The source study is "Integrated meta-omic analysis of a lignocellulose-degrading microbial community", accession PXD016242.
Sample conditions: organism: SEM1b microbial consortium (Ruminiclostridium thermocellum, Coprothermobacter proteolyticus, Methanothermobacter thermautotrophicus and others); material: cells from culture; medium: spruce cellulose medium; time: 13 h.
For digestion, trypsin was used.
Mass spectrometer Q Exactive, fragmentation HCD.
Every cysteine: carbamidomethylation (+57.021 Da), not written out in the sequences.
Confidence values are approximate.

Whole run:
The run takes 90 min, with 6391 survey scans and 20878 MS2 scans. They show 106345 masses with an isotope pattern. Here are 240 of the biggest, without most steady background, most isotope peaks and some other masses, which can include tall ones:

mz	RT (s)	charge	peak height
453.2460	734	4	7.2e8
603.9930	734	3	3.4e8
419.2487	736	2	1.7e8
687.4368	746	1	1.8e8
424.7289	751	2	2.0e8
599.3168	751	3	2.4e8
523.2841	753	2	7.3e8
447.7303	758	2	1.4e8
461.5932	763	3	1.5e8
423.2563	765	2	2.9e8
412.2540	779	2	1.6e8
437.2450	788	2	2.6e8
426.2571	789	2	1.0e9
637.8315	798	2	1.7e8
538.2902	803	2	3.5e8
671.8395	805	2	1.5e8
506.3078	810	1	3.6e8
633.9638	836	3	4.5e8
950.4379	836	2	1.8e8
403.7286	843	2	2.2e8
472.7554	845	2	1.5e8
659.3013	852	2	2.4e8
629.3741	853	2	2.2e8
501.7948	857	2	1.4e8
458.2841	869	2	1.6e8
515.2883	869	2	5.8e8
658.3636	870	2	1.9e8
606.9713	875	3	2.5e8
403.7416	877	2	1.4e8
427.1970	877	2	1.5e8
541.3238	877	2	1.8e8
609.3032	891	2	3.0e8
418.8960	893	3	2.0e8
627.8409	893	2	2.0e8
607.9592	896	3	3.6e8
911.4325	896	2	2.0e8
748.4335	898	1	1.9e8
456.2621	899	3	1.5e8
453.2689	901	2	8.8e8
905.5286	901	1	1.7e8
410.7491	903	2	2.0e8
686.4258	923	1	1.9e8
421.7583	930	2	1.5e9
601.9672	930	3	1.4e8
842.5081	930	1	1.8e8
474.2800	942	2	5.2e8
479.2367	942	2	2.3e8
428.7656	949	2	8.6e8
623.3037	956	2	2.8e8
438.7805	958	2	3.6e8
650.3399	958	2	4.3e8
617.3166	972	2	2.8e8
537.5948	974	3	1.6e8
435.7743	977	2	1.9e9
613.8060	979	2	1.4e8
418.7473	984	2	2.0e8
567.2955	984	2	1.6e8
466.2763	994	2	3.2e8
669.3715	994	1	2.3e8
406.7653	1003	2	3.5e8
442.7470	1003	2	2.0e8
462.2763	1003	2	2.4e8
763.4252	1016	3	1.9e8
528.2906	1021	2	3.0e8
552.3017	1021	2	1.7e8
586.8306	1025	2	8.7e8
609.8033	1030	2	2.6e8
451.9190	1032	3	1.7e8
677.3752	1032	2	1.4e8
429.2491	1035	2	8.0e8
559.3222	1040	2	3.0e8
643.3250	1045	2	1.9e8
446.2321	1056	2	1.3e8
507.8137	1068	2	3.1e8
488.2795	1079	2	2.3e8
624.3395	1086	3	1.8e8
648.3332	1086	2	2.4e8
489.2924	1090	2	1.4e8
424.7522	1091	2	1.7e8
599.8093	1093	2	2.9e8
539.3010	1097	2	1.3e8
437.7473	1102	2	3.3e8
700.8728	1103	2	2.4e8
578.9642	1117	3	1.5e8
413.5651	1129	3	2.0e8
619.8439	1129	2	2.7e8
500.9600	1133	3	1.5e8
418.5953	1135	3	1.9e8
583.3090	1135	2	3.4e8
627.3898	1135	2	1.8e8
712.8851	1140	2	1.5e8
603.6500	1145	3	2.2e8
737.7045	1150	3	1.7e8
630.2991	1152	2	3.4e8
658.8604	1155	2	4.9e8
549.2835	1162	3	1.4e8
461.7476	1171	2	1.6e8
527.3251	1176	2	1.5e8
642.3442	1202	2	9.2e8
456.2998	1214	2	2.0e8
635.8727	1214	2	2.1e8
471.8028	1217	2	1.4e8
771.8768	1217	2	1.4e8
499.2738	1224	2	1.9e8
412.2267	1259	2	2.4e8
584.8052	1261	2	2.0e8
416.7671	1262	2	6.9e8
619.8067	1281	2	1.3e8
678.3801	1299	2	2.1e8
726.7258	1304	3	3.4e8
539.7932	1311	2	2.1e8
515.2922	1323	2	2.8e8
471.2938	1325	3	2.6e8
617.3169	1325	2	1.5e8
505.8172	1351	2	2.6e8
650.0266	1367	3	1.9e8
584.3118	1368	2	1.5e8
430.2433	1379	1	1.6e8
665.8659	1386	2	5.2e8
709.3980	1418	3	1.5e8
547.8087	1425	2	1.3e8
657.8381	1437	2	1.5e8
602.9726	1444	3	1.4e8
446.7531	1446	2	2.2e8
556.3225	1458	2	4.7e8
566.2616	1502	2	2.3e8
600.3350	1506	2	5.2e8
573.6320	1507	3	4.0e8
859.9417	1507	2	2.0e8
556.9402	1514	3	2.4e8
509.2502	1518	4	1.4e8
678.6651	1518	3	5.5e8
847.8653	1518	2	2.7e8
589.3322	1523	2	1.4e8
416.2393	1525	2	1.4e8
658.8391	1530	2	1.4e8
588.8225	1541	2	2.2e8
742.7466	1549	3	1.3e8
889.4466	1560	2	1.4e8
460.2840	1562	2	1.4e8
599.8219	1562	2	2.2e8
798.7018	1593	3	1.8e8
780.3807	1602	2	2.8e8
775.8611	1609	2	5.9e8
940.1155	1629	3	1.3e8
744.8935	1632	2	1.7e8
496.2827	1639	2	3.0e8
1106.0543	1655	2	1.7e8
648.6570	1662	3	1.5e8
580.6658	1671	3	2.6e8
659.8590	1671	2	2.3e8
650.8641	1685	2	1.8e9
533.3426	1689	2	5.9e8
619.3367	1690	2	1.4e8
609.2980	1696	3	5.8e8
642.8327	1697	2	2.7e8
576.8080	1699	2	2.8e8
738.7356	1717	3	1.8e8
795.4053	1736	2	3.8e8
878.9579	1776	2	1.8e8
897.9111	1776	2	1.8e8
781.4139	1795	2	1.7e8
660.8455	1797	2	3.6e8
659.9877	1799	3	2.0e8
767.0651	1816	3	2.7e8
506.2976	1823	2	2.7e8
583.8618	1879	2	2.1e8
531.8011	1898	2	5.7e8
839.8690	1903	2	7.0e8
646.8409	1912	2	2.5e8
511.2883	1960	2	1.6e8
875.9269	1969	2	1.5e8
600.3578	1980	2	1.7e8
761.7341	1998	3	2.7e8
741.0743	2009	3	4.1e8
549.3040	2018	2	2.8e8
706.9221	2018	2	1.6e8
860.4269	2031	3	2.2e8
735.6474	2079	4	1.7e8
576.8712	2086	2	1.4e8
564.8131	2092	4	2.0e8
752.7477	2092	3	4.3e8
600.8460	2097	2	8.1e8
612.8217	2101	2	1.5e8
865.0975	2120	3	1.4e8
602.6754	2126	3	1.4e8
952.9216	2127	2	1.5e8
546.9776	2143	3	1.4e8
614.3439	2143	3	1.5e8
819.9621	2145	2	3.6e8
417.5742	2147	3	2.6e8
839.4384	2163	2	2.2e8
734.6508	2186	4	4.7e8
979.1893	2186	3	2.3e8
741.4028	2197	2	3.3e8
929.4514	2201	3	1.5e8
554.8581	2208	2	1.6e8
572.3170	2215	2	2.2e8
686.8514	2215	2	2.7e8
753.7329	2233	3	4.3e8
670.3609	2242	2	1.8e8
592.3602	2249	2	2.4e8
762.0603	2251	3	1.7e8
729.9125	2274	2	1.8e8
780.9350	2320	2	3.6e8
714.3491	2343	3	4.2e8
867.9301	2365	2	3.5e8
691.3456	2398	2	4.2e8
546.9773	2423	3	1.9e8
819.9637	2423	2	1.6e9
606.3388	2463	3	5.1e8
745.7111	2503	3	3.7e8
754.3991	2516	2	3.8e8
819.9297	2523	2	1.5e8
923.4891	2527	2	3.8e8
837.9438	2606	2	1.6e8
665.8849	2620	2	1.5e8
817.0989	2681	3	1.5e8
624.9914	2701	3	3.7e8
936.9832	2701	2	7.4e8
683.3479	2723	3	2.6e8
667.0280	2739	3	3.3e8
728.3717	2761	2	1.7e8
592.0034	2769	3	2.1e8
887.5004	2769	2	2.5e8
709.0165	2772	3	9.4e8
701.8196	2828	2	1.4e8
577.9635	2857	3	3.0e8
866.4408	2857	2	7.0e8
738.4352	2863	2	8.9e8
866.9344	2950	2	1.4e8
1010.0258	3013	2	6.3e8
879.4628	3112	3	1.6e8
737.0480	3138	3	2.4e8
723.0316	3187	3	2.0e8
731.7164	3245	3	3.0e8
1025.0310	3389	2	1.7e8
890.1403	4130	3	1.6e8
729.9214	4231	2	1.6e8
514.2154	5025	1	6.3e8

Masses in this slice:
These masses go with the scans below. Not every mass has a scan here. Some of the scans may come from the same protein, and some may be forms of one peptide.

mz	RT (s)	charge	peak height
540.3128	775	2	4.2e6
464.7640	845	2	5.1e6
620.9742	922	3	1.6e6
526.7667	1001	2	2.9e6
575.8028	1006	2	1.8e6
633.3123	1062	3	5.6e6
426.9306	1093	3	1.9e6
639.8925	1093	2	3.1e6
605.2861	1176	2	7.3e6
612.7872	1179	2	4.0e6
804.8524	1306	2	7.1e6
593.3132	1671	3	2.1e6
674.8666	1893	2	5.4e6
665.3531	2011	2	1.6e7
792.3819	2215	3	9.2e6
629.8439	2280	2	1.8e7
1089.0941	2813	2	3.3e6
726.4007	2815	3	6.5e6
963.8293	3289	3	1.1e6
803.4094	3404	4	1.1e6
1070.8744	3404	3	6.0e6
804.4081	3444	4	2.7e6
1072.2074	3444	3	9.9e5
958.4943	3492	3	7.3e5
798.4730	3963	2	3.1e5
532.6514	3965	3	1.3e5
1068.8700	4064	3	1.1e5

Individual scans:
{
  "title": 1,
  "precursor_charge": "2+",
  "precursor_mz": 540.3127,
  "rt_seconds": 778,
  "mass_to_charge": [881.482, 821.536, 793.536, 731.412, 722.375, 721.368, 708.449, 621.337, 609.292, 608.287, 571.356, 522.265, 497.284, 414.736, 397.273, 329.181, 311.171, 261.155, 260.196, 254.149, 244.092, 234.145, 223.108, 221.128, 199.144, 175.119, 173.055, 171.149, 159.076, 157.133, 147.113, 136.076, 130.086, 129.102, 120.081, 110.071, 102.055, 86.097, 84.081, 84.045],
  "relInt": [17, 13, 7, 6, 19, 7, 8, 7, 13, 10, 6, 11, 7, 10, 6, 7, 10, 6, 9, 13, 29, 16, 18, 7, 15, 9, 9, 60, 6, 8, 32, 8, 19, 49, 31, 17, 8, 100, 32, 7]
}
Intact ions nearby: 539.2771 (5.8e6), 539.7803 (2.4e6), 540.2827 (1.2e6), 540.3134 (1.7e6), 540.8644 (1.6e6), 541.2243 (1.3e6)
Marked peaks: y1 +K 147.113; y2 +N 261.155; y4 +HV 497.284; y8 881.482; b2 +VV 199.144; y1-H2O 129.102; y1-NH3 130.086; a2 171.149; internal-DG 173.055; imm. K-NH3 84.081; imm. L/I 86.097; imm. H 110.071
Best hit: VVDGVLHVNK
Probability: 0.90

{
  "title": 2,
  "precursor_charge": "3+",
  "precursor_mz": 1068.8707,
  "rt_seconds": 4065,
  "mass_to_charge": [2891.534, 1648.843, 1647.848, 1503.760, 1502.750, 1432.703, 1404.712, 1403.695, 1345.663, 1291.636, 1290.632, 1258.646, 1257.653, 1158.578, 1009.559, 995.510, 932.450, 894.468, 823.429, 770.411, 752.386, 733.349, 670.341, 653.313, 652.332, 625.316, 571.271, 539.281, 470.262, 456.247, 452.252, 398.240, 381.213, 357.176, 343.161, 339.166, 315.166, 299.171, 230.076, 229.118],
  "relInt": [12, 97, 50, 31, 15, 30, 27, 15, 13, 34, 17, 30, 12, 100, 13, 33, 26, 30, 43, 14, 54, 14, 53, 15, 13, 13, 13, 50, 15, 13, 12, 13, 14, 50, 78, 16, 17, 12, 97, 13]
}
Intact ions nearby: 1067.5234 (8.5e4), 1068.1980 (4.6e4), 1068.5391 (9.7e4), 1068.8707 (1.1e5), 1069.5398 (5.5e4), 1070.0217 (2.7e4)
Marked peaks: y3 +YAK 381.213; y5 +GT 539.281; y7 +NV 752.386; y8 +A 823.429; y9 +A 894.468; y10 +T 995.510; y11 +Y 1158.578; y12 +V 1257.653; y15 +ASS 1502.750; b2 +DN 230.076; b3 +L 343.161; b4 +L 456.247; b5 +D 571.271; b6 +V 670.341; b6-H2O 652.332; b6-NH3 653.313; a3 315.166; internal-LD 229.118; internal-VAQ 299.171; internal-VAQV 398.240; y12 M+1 1258.646; y15 M+1 1503.760
Best hit: DNLLDVVGGQEYVAQVASSVYTAANVGTYAK via the M+2 peak
Probability: 0.90

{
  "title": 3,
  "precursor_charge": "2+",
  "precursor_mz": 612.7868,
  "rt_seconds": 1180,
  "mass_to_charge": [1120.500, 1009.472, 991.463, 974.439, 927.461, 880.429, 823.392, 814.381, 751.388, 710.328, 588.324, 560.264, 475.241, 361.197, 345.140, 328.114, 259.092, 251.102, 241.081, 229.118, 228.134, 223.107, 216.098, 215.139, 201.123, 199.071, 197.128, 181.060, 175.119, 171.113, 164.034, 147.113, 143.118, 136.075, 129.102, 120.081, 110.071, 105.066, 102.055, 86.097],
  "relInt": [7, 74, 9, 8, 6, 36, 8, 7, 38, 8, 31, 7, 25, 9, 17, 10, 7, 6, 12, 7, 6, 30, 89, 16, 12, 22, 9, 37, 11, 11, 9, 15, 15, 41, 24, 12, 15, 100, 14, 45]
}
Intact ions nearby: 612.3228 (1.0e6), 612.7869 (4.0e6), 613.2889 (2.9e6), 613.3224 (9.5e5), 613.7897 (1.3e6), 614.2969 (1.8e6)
Marked peaks: y2 +RW 361.197; y3 +N 475.241; y4 +L 588.324; y5 +Y 751.388; y6 +E 880.429; y7 +E 1009.472; b2 +SQ 216.098; b3 +E 345.140; y7-H2O 991.463; y8-NH3 1120.500; y8-H2O++ 560.264; b2-NH3 199.071; b3-NH3 328.114; internal-LN 228.134; internal-EE-H2O 241.081; internal-EE 259.092; imm. L/I 86.097; imm. E 102.055; imm. Y 136.075
Best hit: SQEEYLNRW
Probability: 0.99

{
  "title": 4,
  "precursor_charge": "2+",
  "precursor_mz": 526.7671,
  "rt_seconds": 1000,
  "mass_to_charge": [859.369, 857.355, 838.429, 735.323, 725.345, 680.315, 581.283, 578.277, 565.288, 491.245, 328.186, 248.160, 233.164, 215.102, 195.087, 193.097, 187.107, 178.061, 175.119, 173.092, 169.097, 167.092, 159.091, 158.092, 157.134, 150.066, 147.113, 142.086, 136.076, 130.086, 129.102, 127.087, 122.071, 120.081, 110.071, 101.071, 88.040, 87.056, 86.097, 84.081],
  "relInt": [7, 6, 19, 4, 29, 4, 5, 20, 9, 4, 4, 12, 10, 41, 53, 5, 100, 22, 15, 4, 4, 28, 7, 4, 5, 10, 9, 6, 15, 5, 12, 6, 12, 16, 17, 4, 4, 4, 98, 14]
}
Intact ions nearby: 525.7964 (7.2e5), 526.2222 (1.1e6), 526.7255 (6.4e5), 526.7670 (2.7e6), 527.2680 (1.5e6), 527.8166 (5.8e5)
Marked peaks: y1 +K 147.113; y2 +T 248.160; y4 +NE 491.245; y5 +S 578.277; y6 +F 725.345; y7 +I 838.429; b2 +DV 215.102; b3 +I 328.186; y1-H2O 129.102; y1-NH3 130.086; a1 88.040; a2 187.107; imm. K-NH3 84.081; imm. L/I 86.097; imm. N 87.056; imm. F 120.081
Best hit: DVIFSNETK
Probability: 0.99

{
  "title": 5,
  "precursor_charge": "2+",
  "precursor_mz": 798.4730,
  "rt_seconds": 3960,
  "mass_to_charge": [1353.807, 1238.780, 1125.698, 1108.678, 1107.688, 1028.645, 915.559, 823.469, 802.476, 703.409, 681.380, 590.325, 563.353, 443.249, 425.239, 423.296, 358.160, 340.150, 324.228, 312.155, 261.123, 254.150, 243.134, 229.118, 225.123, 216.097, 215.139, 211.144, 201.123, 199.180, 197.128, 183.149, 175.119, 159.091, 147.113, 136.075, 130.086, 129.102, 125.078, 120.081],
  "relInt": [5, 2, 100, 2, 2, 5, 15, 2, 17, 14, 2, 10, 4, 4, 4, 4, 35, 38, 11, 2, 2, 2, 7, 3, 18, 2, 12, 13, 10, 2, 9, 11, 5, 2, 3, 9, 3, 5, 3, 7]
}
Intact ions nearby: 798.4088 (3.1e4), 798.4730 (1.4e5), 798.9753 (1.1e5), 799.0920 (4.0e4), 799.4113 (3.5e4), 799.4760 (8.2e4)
Marked peaks: y1 +R 175.119; y5 590.325; y6 +L 703.409; y7 +V 802.476; y8 +L 915.559; y9 +L 1028.645; y10 +P 1125.698; y10++ 563.353; y11 +I 1238.780; y12 +D 1353.807; b2 +EL 243.134; b3 +D 358.160; b6 +IPL 681.380; y10-H2O 1107.688; y10-NH3 1108.678; b2-H2O 225.123; b3-H2O 340.150; a2 215.139; internal-IP-CO 183.149; internal-LS 201.123; internal-IP 211.144; internal-SQ 216.097; internal-LD 229.118; internal-IPL 324.228; internal-PLLV 423.296
Best hit: ELDIPLLVLSQLSR
Probability: 0.99

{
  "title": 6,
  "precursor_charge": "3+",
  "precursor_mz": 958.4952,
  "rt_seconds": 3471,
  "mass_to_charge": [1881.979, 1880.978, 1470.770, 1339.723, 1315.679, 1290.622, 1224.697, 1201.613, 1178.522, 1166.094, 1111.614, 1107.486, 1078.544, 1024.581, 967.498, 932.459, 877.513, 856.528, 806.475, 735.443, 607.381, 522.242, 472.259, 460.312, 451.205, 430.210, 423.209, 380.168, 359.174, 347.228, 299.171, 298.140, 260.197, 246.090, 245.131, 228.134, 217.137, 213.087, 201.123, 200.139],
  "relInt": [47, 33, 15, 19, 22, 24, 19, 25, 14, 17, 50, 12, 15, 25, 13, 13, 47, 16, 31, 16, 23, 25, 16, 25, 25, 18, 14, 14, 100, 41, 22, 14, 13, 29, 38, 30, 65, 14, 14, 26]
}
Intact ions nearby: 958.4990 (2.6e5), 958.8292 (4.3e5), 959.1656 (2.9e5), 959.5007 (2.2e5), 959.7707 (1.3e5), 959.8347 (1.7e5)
Marked peaks: y2 +LK 260.197; y3 +S 347.228; y4 +L 460.312; y5 +F 607.381; y6 +Q 735.443; y7 +A 806.475; y8 +A 877.513; y9 +F 1024.581; y10 +S 1111.614; y11 +L 1224.697; y12 +D 1339.723; y13 +M 1470.770; y17 1880.978; y22++ 1166.094; y23++ +A 1201.613; b2 +LM 245.131; b3 +N 359.174; b4 +L 472.259; b13 1290.622; a2 217.137; internal-NL-CO 200.139; internal-LS 201.123; internal-NL 228.134; internal-MN 246.090; internal-PAE 298.140; internal-NLA 299.171; internal-GQGH 380.168; internal-MNLA 430.210; y17 M+1 1881.979
Best hit: LMNLAAGQGHPAEIMDLSFAAQFLSLK
Probability: 0.99

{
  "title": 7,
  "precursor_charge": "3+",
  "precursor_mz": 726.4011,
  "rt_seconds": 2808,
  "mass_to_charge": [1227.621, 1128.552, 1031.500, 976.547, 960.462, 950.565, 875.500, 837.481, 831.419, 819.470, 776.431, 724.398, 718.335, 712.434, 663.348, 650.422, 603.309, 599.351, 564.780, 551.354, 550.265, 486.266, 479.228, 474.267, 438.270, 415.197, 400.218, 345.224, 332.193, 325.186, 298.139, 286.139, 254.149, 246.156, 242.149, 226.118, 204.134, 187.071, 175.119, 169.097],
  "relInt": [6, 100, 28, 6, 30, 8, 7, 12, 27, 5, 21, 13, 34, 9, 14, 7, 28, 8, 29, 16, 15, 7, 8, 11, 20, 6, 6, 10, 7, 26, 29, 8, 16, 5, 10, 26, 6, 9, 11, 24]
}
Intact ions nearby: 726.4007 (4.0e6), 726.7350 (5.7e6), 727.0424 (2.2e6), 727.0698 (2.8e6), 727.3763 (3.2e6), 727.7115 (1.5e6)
Marked peaks: y1 +R 175.119; y2 +A 246.156; y3 +V 345.224; y4 +E 474.267; y5 +E 603.309; y6 +D 718.335; y7 +I 831.419; y8 +E 960.462; y9 +A 1031.500; y10 +P 1128.552; y10++ 564.780; y11 +V 1227.621; b4 400.218; b7 +PQV 724.398; b8 +L 837.481; b9 +L 950.565; b3-H2O 254.149; b8-H2O 819.470; internal-PA 169.097; internal-QP 226.118; internal-LQ 242.149; internal-PAE 298.139; internal-PQV 325.186; internal-PQVL 438.270; internal-PQVLL 551.354; internal-PQVLLV 650.422
Best hit: GTLQPQVLLVPAEIDEEVAR
Probability: 0.99

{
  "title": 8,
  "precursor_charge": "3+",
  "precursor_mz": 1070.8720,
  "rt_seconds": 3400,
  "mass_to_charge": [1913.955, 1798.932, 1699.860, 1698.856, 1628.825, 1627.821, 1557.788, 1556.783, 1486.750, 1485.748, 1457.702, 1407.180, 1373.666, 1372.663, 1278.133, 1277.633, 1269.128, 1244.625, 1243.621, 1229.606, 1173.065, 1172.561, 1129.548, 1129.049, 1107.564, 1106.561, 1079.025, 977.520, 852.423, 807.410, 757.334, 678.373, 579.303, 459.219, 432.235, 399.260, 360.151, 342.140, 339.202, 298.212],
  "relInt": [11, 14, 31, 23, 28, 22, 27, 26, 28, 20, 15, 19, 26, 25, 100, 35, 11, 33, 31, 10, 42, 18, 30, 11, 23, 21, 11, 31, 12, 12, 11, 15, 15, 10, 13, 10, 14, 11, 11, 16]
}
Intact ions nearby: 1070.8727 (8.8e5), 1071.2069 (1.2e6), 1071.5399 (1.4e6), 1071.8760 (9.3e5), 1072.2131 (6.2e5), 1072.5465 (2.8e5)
Marked peaks: y3 +AWR 432.235; y4 +F 579.303; y5 +V 678.373; y6 +E 807.410; y8 +GL 977.520; y9 +E 1106.561; y10 +H 1243.621; y11 +E 1372.663; y12 +L 1485.748; y13 +A 1556.783; y14 +A 1627.821; y15 +A 1698.856; y20++ 1129.049; y21++ +S 1172.561; y23++ +PL 1277.633; b3 +VVV 298.212; b4 +T 399.260; y23-NH3++ 1269.128; internal-TGSN 360.151; y9 M+1 1107.564; y20++ M+1 1129.548; y21++ M+1 1173.065; y10 M+1 1244.625; y23++ M+1 1278.133; y11 M+1 1373.666; y12 M+1 1486.750; y13 M+1 1557.788; y14 M+1 1628.825; y15 M+1 1699.860
Best hit: VVVTGSNPLSTQDDVAAALEHEGLEVFAWR
Probability: 0.99

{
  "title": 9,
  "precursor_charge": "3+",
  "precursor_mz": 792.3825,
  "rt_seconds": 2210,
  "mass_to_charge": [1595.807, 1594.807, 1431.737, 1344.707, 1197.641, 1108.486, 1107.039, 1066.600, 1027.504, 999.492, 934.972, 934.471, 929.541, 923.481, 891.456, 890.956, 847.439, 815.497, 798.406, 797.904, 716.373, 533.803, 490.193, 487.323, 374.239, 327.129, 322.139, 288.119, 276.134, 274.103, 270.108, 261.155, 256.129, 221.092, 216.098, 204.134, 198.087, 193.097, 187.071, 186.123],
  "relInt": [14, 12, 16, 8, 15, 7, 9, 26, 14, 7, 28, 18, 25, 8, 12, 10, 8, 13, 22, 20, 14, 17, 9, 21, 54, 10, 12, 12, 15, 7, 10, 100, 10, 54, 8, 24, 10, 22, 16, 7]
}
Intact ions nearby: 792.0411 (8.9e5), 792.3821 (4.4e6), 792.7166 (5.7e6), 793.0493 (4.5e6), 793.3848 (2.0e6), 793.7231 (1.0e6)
Marked peaks: y2 +GK 204.134; y3 +G 261.155; y4 +I 374.239; y5 +L 487.323; y8 +TNL 815.497; y9 +N 929.541; y10 +H 1066.600; y10++ 533.803; y11 +M 1197.641; y12 +F 1344.707; y13 +S 1431.737; y13++ 716.373; y14 +Y 1594.807; y14++ 797.904; y15++ +V 847.439; y16++ +S 890.956; y17++ +S 934.471; y19++ +GE 1027.504; b2 +YG 221.092; b3 +T 322.139; y2-H2O 186.123; b5-H2O 490.193; a2 193.097; internal-GE 187.071; internal-NT-H2O 198.087; internal-NT 216.098; internal-TGE-H2O 270.108; internal-GES 274.103; internal-TGE 288.119; y14++ M+1 798.406; y16++ M+1 891.456; y17++ M+1 934.972; y14 M+1 1595.807
Best hit: YGTGESSVYSFMHNTNLLIGGK
Probability: 0.99

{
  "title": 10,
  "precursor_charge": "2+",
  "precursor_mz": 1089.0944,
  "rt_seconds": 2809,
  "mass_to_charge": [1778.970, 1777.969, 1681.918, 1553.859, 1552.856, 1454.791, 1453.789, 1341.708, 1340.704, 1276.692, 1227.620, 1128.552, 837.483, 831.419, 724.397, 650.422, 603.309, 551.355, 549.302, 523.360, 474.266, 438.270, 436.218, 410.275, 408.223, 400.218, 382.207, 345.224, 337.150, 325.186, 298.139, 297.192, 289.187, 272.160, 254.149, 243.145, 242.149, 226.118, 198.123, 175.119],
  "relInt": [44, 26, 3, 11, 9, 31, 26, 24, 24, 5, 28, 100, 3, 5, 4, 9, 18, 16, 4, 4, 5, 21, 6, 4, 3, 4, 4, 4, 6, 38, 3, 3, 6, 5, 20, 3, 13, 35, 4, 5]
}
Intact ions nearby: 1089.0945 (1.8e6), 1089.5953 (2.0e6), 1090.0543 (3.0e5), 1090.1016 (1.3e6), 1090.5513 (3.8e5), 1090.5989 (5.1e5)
Same neutral mass as scan 7, in a different charge state and at about the same time. Shared peaks include scan 7's b8, y1, y3, y4, y5, y7, y10 and y11.
Marked peaks: y1 +R 175.119; y3 +VA 345.224; y4 +E 474.266; y5 +E 603.309; y7 +ID 831.419; y10 +PAE 1128.552; y11 +V 1227.620; y12 +L 1340.704; y13 +L 1453.789; y14 +V 1552.856; y16 +PQ 1777.969; b3 +GTL 272.160; b4 +Q 400.218; b7 +PQV 724.397; b8 +L 837.483; b3-H2O 254.149; b4-H2O 382.207; internal-QP-CO 198.123; internal-QP 226.118; internal-LQ 242.149; internal-PAE 298.139; internal-PQV 325.186; internal-PQVL 438.270; internal-PQVLL 551.355; internal-PQVLLV 650.422; y12 M+1 1341.708; y13 M+1 1454.791; y14 M+1 1553.859; y16 M+1 1778.970
Best hit: GTLQPQVLLVPAEIDEEVAR
Probability: 0.99

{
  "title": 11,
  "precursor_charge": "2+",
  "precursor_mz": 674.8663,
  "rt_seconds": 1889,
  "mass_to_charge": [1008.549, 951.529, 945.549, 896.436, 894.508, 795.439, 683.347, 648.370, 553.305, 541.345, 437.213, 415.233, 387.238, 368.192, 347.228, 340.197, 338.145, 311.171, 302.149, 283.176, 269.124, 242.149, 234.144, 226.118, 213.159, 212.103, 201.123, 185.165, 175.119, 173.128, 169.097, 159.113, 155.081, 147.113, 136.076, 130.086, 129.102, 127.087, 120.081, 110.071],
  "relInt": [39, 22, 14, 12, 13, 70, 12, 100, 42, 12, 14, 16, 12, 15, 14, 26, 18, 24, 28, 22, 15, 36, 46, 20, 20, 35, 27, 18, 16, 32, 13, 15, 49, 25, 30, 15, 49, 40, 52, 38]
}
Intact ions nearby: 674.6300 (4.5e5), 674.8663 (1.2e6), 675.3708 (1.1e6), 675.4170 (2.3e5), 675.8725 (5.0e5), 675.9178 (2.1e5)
Marked peaks: y1 +K 147.113; y2 +S 234.144; y3 +I 347.228; y6 +PGF 648.370; y7 +F 795.439; y8 +V 894.508; y9 +G 951.529; y10 +G 1008.549; y11++ +P 553.305; y1-H2O 129.102; y1-NH3 130.086; b2-H2O 169.097; b3-H2O 226.118; b6-H2O 437.213; b8-H2O 683.347; a2 159.113; internal-GP-CO 127.087; internal-GP 155.081; internal-IS-CO 173.128; internal-IS 201.123; internal-GPG 212.103; internal-GPGG 269.124; internal-FPG 302.149; internal-PGGV 311.171; internal-PGFI 415.233; imm. F 120.081
Best hit: VSGPGGVFPGFISK
Probability: 0.99

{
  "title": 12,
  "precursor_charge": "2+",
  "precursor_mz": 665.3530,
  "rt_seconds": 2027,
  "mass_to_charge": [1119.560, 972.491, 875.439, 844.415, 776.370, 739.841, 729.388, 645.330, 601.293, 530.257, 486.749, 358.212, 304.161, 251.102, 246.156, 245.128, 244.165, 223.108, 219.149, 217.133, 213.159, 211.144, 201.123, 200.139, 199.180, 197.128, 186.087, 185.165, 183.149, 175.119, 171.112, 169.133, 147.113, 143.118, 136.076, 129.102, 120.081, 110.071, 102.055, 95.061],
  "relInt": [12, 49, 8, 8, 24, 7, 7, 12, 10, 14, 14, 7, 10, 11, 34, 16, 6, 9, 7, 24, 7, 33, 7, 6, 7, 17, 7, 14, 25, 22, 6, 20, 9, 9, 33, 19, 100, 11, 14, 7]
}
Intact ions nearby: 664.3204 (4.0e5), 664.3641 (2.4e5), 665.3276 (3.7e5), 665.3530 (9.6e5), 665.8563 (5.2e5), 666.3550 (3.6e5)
Marked peaks: y1 +R 175.119; y2 +A 246.156; y6 645.330; y7 +M 776.370; y8 +V 875.439; y9 +P 972.491; y9++ 486.749; y10 +F 1119.560; b2 +LP 211.144; b3 +F 358.212; a2 183.149; internal-AV-CO 143.118; internal-PV-CO 169.133; internal-AV 171.112; internal-PV 197.128; internal-PF-CO 217.133; internal-PF 245.128; imm. F 120.081
Best hit: LPFPVMAVNDAR
Probability: 0.99

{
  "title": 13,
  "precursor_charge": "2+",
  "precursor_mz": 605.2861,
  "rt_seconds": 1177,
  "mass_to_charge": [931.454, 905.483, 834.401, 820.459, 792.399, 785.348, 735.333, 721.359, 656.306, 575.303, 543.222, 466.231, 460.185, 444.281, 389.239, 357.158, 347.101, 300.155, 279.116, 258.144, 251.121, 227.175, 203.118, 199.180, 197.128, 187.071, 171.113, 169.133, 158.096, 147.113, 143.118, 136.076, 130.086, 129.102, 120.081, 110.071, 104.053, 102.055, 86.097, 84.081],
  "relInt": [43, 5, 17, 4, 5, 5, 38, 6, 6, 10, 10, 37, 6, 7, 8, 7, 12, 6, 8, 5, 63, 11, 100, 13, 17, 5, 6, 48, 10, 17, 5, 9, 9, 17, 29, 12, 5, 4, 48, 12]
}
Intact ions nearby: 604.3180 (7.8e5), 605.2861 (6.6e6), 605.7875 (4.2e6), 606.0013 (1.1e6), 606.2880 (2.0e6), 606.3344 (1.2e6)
Marked peaks: y1 +K 147.113; y3 +LE 389.239; y5 +GE 575.303; y6 +C 735.333; y7 +V 834.401; y8 +P 931.454; y8++ 466.231; b2 +FM 279.116; y1-H2O 129.102; y1-NH3 130.086; y2-H2O 258.144; a2 251.121; internal-PV-CO 169.133; internal-GE 187.071; internal-PV 197.128; internal-GEL 300.155; internal-CGE 347.101; internal-PVC 357.158; internal-CGEL 460.185; internal-PVCGE 543.222; internal-PVCGEL 656.306; imm. K-NH3 84.081; imm. L/I 86.097; imm. E 102.055; imm. M 104.053; imm. F 120.081
Best hit: FMPVCGELEK
Probability: 0.99

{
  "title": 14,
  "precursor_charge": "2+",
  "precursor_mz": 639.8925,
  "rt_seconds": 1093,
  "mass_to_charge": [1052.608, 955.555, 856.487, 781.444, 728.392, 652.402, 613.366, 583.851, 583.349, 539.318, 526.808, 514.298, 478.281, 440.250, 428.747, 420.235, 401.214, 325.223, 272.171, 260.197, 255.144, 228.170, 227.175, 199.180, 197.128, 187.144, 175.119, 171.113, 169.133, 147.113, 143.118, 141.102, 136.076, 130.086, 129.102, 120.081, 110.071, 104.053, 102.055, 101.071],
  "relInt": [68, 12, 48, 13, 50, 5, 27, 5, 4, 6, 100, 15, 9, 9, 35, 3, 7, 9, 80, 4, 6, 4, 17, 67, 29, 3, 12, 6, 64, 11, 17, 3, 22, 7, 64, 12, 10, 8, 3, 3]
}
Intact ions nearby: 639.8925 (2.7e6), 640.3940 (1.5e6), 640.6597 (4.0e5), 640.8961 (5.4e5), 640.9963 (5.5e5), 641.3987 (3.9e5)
Marked peaks: y1 +R 175.119; y2 +P 272.171; y3 +E 401.214; y4 +I 514.298; y5 +V 613.366; y6 +D 728.392; y7 +K 856.487; y7++ 428.747; y8 +V 955.555; y8++ 478.281; y9 +P 1052.608; y9++ 526.808; y10++ +I 583.349; b2 +II 227.175; y2-NH3 255.144; y7-NH3++ 420.235; a2 199.180; internal-PV-CO 169.133; internal-PV 197.128; internal-VK 228.170; internal-PVK 325.223; internal-PVKD 440.250; internal-PVKDV 539.318; internal-PVKDVI 652.402; imm. E 102.055; y10++ M+1 583.851
Best hit: IIPVKDVIEPR
Probability: 0.99

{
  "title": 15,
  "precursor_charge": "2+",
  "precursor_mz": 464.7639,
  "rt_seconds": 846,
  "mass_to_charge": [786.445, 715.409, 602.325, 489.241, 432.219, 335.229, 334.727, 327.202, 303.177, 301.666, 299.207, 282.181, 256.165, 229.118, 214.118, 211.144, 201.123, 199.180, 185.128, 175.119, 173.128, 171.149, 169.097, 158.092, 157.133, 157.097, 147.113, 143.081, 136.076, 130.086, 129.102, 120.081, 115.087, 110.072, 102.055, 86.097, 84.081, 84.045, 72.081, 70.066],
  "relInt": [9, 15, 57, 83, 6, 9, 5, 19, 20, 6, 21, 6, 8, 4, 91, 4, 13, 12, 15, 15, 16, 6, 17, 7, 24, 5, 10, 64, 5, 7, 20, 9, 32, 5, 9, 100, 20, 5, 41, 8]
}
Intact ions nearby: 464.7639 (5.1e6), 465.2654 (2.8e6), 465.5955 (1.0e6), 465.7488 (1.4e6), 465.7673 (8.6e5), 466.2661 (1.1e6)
Marked peaks: y1 +R 175.119; y3 +AG 303.177; y4 +E 432.219; y5 +G 489.241; y6 +I 602.325; y6++ 301.666; y7 +L 715.409; y8 +A 786.445; b2 +AA 143.081; b3 +A 214.118; b4 +L 327.202; y1-NH3 158.092; a2 115.087; a4 299.207; internal-AL-CO 157.133; internal-AL 185.128; internal-AAL 256.165; imm. E-H2O 84.045; imm. L/I 86.097; imm. E 102.055
Best hit: AAALIGEAGR
Probability: 0.99

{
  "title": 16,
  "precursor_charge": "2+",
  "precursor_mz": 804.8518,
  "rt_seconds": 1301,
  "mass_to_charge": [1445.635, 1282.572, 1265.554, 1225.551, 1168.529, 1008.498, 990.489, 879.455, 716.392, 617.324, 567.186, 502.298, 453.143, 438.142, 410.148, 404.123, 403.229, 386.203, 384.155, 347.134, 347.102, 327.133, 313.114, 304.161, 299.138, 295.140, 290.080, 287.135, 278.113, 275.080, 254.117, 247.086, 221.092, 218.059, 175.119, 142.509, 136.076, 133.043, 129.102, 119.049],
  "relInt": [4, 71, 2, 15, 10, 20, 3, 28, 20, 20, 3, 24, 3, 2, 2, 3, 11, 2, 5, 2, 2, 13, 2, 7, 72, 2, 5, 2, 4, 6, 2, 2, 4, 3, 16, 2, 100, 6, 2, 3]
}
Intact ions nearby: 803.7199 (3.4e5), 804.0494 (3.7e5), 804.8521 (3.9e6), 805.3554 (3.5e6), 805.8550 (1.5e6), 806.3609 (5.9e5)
Marked peaks: y1 +R 175.119; y2 +E 304.161; y3 +V 403.229; y4 +V 502.298; y5 +D 617.324; y6 +V 716.392; y7 +Y 879.455; y8 +E 1008.498; y9 +C 1168.529; y10 +G 1225.551; y11 +G 1282.572; y12 +Y 1445.635; b2 +YY 327.133; b3 +G 384.155; y2-NH3 287.135; y3-NH3 386.203; y8-H2O 990.489; y11-NH3 1265.554; a2 299.138; internal-GC 218.059; internal-YG 221.092; internal-GGC 275.080; internal-YGG 278.113; internal-CE 290.080; internal-GCE 347.102; internal-GGCE 404.123; internal-YGGC 438.142; internal-CEY 453.143; imm. C(cam) 133.043; imm. Y 136.076
Best hit: YYGGCEYVDVVER
Probability: 0.99

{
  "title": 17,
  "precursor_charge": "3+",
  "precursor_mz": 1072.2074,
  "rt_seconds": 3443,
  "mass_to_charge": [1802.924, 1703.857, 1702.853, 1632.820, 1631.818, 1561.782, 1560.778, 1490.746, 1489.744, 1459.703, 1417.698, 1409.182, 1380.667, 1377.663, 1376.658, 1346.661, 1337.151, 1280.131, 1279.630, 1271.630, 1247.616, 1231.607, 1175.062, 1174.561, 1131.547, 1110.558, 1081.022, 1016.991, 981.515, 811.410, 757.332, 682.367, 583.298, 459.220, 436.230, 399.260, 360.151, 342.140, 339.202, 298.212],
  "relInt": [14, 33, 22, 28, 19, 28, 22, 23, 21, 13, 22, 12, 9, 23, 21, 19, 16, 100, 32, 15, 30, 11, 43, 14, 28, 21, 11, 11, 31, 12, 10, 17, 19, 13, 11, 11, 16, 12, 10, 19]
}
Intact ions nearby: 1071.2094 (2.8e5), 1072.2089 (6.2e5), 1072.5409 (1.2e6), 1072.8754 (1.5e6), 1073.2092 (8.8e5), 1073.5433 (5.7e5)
Compared with scan 8, the neutral mass is about 4.01 Da heavier. Recurring here: that scan's b3 and b4. Moved by the same mass: scan 8's y3 to 436.230, y4 to 583.298, y5 to 682.367, y6 to 811.410, y8 to 981.515.
Marked peaks: y3 +AW[Trp->Kynurenin]R 436.230; y4 +F 583.298; y5 +V 682.367; y6 +E 811.410; y8 +GL 981.515; y9 +E 1110.558; y10 +H 1247.616; y11 +E 1376.658; y12 +L 1489.744; y13 +A 1560.778; y14 +A 1631.818; y15 +A 1702.853; y21++ 1174.561; y23++ +PL 1279.630; b3 +VVV 298.212; b4 +T 399.260; internal-TGSN 360.151; y11 M+1 1377.663; y12 M+1 1490.746; y13 M+1 1561.782; y14 M+1 1632.820; y15 M+1 1703.857
Best hit: VVVTGSNPLSTQDDVAAALEHEGLEVFAW[Trp->Kynurenin]R
Probability: 0.85
Other contenders: none of these (0.15)

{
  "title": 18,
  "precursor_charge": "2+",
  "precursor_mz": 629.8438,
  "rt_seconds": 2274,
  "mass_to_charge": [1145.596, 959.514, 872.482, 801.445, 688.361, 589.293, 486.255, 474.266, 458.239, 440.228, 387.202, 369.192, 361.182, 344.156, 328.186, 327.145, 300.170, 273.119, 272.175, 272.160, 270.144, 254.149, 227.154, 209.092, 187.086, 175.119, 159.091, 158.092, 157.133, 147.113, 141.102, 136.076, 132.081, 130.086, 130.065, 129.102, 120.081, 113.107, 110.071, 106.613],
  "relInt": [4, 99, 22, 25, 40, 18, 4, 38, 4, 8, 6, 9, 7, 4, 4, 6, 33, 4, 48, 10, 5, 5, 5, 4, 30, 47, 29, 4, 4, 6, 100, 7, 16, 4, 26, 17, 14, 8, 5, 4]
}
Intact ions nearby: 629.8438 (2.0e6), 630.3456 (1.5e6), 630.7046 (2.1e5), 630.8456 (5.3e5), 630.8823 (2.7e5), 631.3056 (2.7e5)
Marked peaks: y1 +R 175.119; y3 +DA 361.182; y4 +L 474.266; y8 959.514; b2 +WI 300.170; y1-NH3 158.092; y3-NH3 344.156; a2 272.175; internal-LEDK 486.255; imm. W 159.091
Best hit: WILEDKLDAR
Probability: 0.50
Other contenders: none of these (0.50)

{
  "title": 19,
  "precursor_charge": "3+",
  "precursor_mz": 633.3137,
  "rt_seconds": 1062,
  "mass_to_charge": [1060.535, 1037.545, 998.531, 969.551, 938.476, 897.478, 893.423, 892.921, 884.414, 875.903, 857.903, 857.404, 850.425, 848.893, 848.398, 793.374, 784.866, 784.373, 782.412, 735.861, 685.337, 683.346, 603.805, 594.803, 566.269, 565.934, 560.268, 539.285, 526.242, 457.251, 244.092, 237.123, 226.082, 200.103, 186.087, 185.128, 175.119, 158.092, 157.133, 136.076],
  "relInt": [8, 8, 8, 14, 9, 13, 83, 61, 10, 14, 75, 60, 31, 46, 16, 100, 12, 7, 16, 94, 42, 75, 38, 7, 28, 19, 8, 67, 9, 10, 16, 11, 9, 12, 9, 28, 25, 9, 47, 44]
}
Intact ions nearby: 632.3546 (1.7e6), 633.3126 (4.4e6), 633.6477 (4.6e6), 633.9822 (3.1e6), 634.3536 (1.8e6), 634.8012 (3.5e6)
Marked peaks: y1 +R 175.119; y4 +MGY 526.242; y7 +PNI 850.425; y9++ +AR 539.285; y10++ +E 603.805; y11++ +Y 685.337; y12++ +T 735.861; y13++ +D 793.374; y14++ +Q 857.404; y15++ +A 892.921; b2 +LA 185.128; y1-NH3 158.092; y9-NH3 1060.535; y10-H2O++ 594.803; y13-H2O++ 784.373; y13-NH3++ 784.866; y14-H2O++ 848.398; y14-NH3++ 848.893; y15-NH3++ 884.414; a2 157.133; internal-AQ 200.103; internal-QD 244.092; imm. Y 136.076; y14++ M+1 857.903; y15++ M+1 893.423
Best hit: LAQDTYEARPNIMGYR
Probability: 0.99

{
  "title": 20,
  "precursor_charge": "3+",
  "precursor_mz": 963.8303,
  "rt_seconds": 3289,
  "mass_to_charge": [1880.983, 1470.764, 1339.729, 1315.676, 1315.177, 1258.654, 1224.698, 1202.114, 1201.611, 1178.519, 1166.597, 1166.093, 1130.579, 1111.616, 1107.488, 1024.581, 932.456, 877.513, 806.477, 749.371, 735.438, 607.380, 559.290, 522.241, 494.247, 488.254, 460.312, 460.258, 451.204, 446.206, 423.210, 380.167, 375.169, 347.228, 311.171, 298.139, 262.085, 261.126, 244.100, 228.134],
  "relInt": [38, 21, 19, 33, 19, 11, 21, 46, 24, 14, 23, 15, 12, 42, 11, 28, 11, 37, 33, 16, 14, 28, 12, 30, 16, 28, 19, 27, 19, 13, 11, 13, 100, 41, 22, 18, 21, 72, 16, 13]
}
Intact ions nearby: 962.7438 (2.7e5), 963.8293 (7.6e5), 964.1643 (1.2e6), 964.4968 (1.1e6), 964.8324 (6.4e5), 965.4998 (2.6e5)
Relative to scan 6, the neutral mass is about 16.01 Da heavier. Recurring here: that scan's y9, y10, y11, y12, y13, y17, y22++ and y23++. Moved by the same mass: scan 6's b3 to 375.169, b4 to 488.254.
Marked peaks: y3 +SLK 347.228; y4 +L 460.312; y5 +F 607.380; y6 +Q 735.438; y7 +A 806.477; y8 +A 877.513; y9 +F 1024.581; y10 +S 1111.616; y11 +L 1224.698; y12 +D 1339.729; y13 +M 1470.764; y17 1880.983; y21++ 1130.579; y22++ +A 1166.093; y23++ +A 1201.611; y25++ +NL 1315.177; b2 +LM[Oxidation] 261.126; b3 +N 375.169; b4 +L 488.254; b5 +A 559.290; b3-CH4SO 311.171; a4 460.258; internal-NL 228.134; internal-M[Oxidation]N 262.085; internal-PAE 298.139; internal-GQGH 380.167; internal-M[Oxidation]NLA 446.206; y22++ M+1 1166.597; y23++ M+1 1202.114; y25++ M+1 1315.676
Best hit: LM[Oxidation]NLAAGQGHPAEIMDLSFAAQFLSLK
Probability: 0.99

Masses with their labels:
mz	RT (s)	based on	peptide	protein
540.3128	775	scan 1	VVDGVLHVNK	Glycine reductase complex component B subunits alpha and beta (Selenoprotein PB alpha/beta) (B5Y743)
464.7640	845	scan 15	AAALIGEAGR	Glycine reductase complex component B subunits alpha and beta (Selenoprotein PB alpha/beta) (B5Y743)
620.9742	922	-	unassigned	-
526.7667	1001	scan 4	DVIFSNETK	Glycine reductase complex component B subunits alpha and beta (Selenoprotein PB alpha/beta) (B5Y743)
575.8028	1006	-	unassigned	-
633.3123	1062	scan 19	LAQDTYEARPNIMGYR	ahcY
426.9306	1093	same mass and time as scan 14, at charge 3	IIPVKDVIEPR	Glycine reductase complex component B subunits alpha and beta (Selenoprotein PB alpha/beta) (B5Y743)
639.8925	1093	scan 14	IIPVKDVIEPR	Glycine reductase complex component B subunits alpha and beta (Selenoprotein PB alpha/beta) (B5Y743)
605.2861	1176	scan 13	FMPVCGELEK	ahcY
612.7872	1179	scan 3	SQEEYLNRW	ahcY
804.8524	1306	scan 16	YYGGCEYVDVVER	glyA
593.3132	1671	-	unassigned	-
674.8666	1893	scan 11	VSGPGGVFPGFISK	Glycine reductase complex component B subunits alpha and beta (Selenoprotein PB alpha/beta) (B5Y743)
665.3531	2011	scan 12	LPFPVMAVNDAR	ahcY
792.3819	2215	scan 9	YGTGESSVYSFMHNTNLLIGGK	ahcY
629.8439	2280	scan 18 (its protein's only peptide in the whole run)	WILEDKLDAR (uncertain)	queE, if the peptide is right (rests on one peptide)
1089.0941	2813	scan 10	GTLQPQVLLVPAEIDEEVAR	ahcY
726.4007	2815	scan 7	GTLQPQVLLVPAEIDEEVAR	ahcY
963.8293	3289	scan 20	LM[Oxidation]NLAAGQGHPAEIMDLSFAAQFLSLK	ahcY
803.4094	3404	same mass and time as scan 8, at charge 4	VVVTGSNPLSTQDDVAAALEHEGLEVFAWR	ahcY
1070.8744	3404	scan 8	VVVTGSNPLSTQDDVAAALEHEGLEVFAWR	ahcY
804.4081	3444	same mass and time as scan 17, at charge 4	VVVTGSNPLSTQDDVAAALEHEGLEVFAW[Trp->Kynurenin]R	ahcY
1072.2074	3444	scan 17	VVVTGSNPLSTQDDVAAALEHEGLEVFAW[Trp->Kynurenin]R	ahcY
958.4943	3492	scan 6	LMNLAAGQGHPAEIMDLSFAAQFLSLK	ahcY
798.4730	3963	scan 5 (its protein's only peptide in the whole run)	ELDIPLLVLSQLSR	dnaB (rests on one peptide)
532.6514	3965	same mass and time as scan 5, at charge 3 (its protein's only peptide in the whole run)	ELDIPLLVLSQLSR	dnaB (rests on one peptide)
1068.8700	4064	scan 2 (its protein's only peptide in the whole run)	DNLLDVVGGQEYVAQVASSVYTAANVGTYAK via the M+2 peak	dnaB (rests on one peptide)

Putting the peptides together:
- Scans 1, 4, 11, 14 and 15: 5 peptides of Glycine reductase complex component B subunits alpha and beta (Selenoprotein PB alpha/beta) (COPRO5265_0221, B5Y743, Coprothermobacter proteolyticus). These scans cover residues 12-30, 59-69, 72-85 and 160-169 of its 428 residues.
- Scans 2 and 5: 2 peptides of Replicative DNA helicase (dnaB, B5Y879, Coprothermobacter proteolyticus). These scans cover residues 76-106 and 349-362 of its 456 residues.
- Scans 3, 6, 7, 8, 9, 10, 12, 13, 17, 19 and 20: 8 peptides of Adenosylhomocysteinase (ahcY, B5Y6W7, Coprothermobacter proteolyticus). These scans cover residues 23-32, 69-98, 165-176, 185-206, 306-321, 336-362, 369-388 and 404-412 of its 412 residues.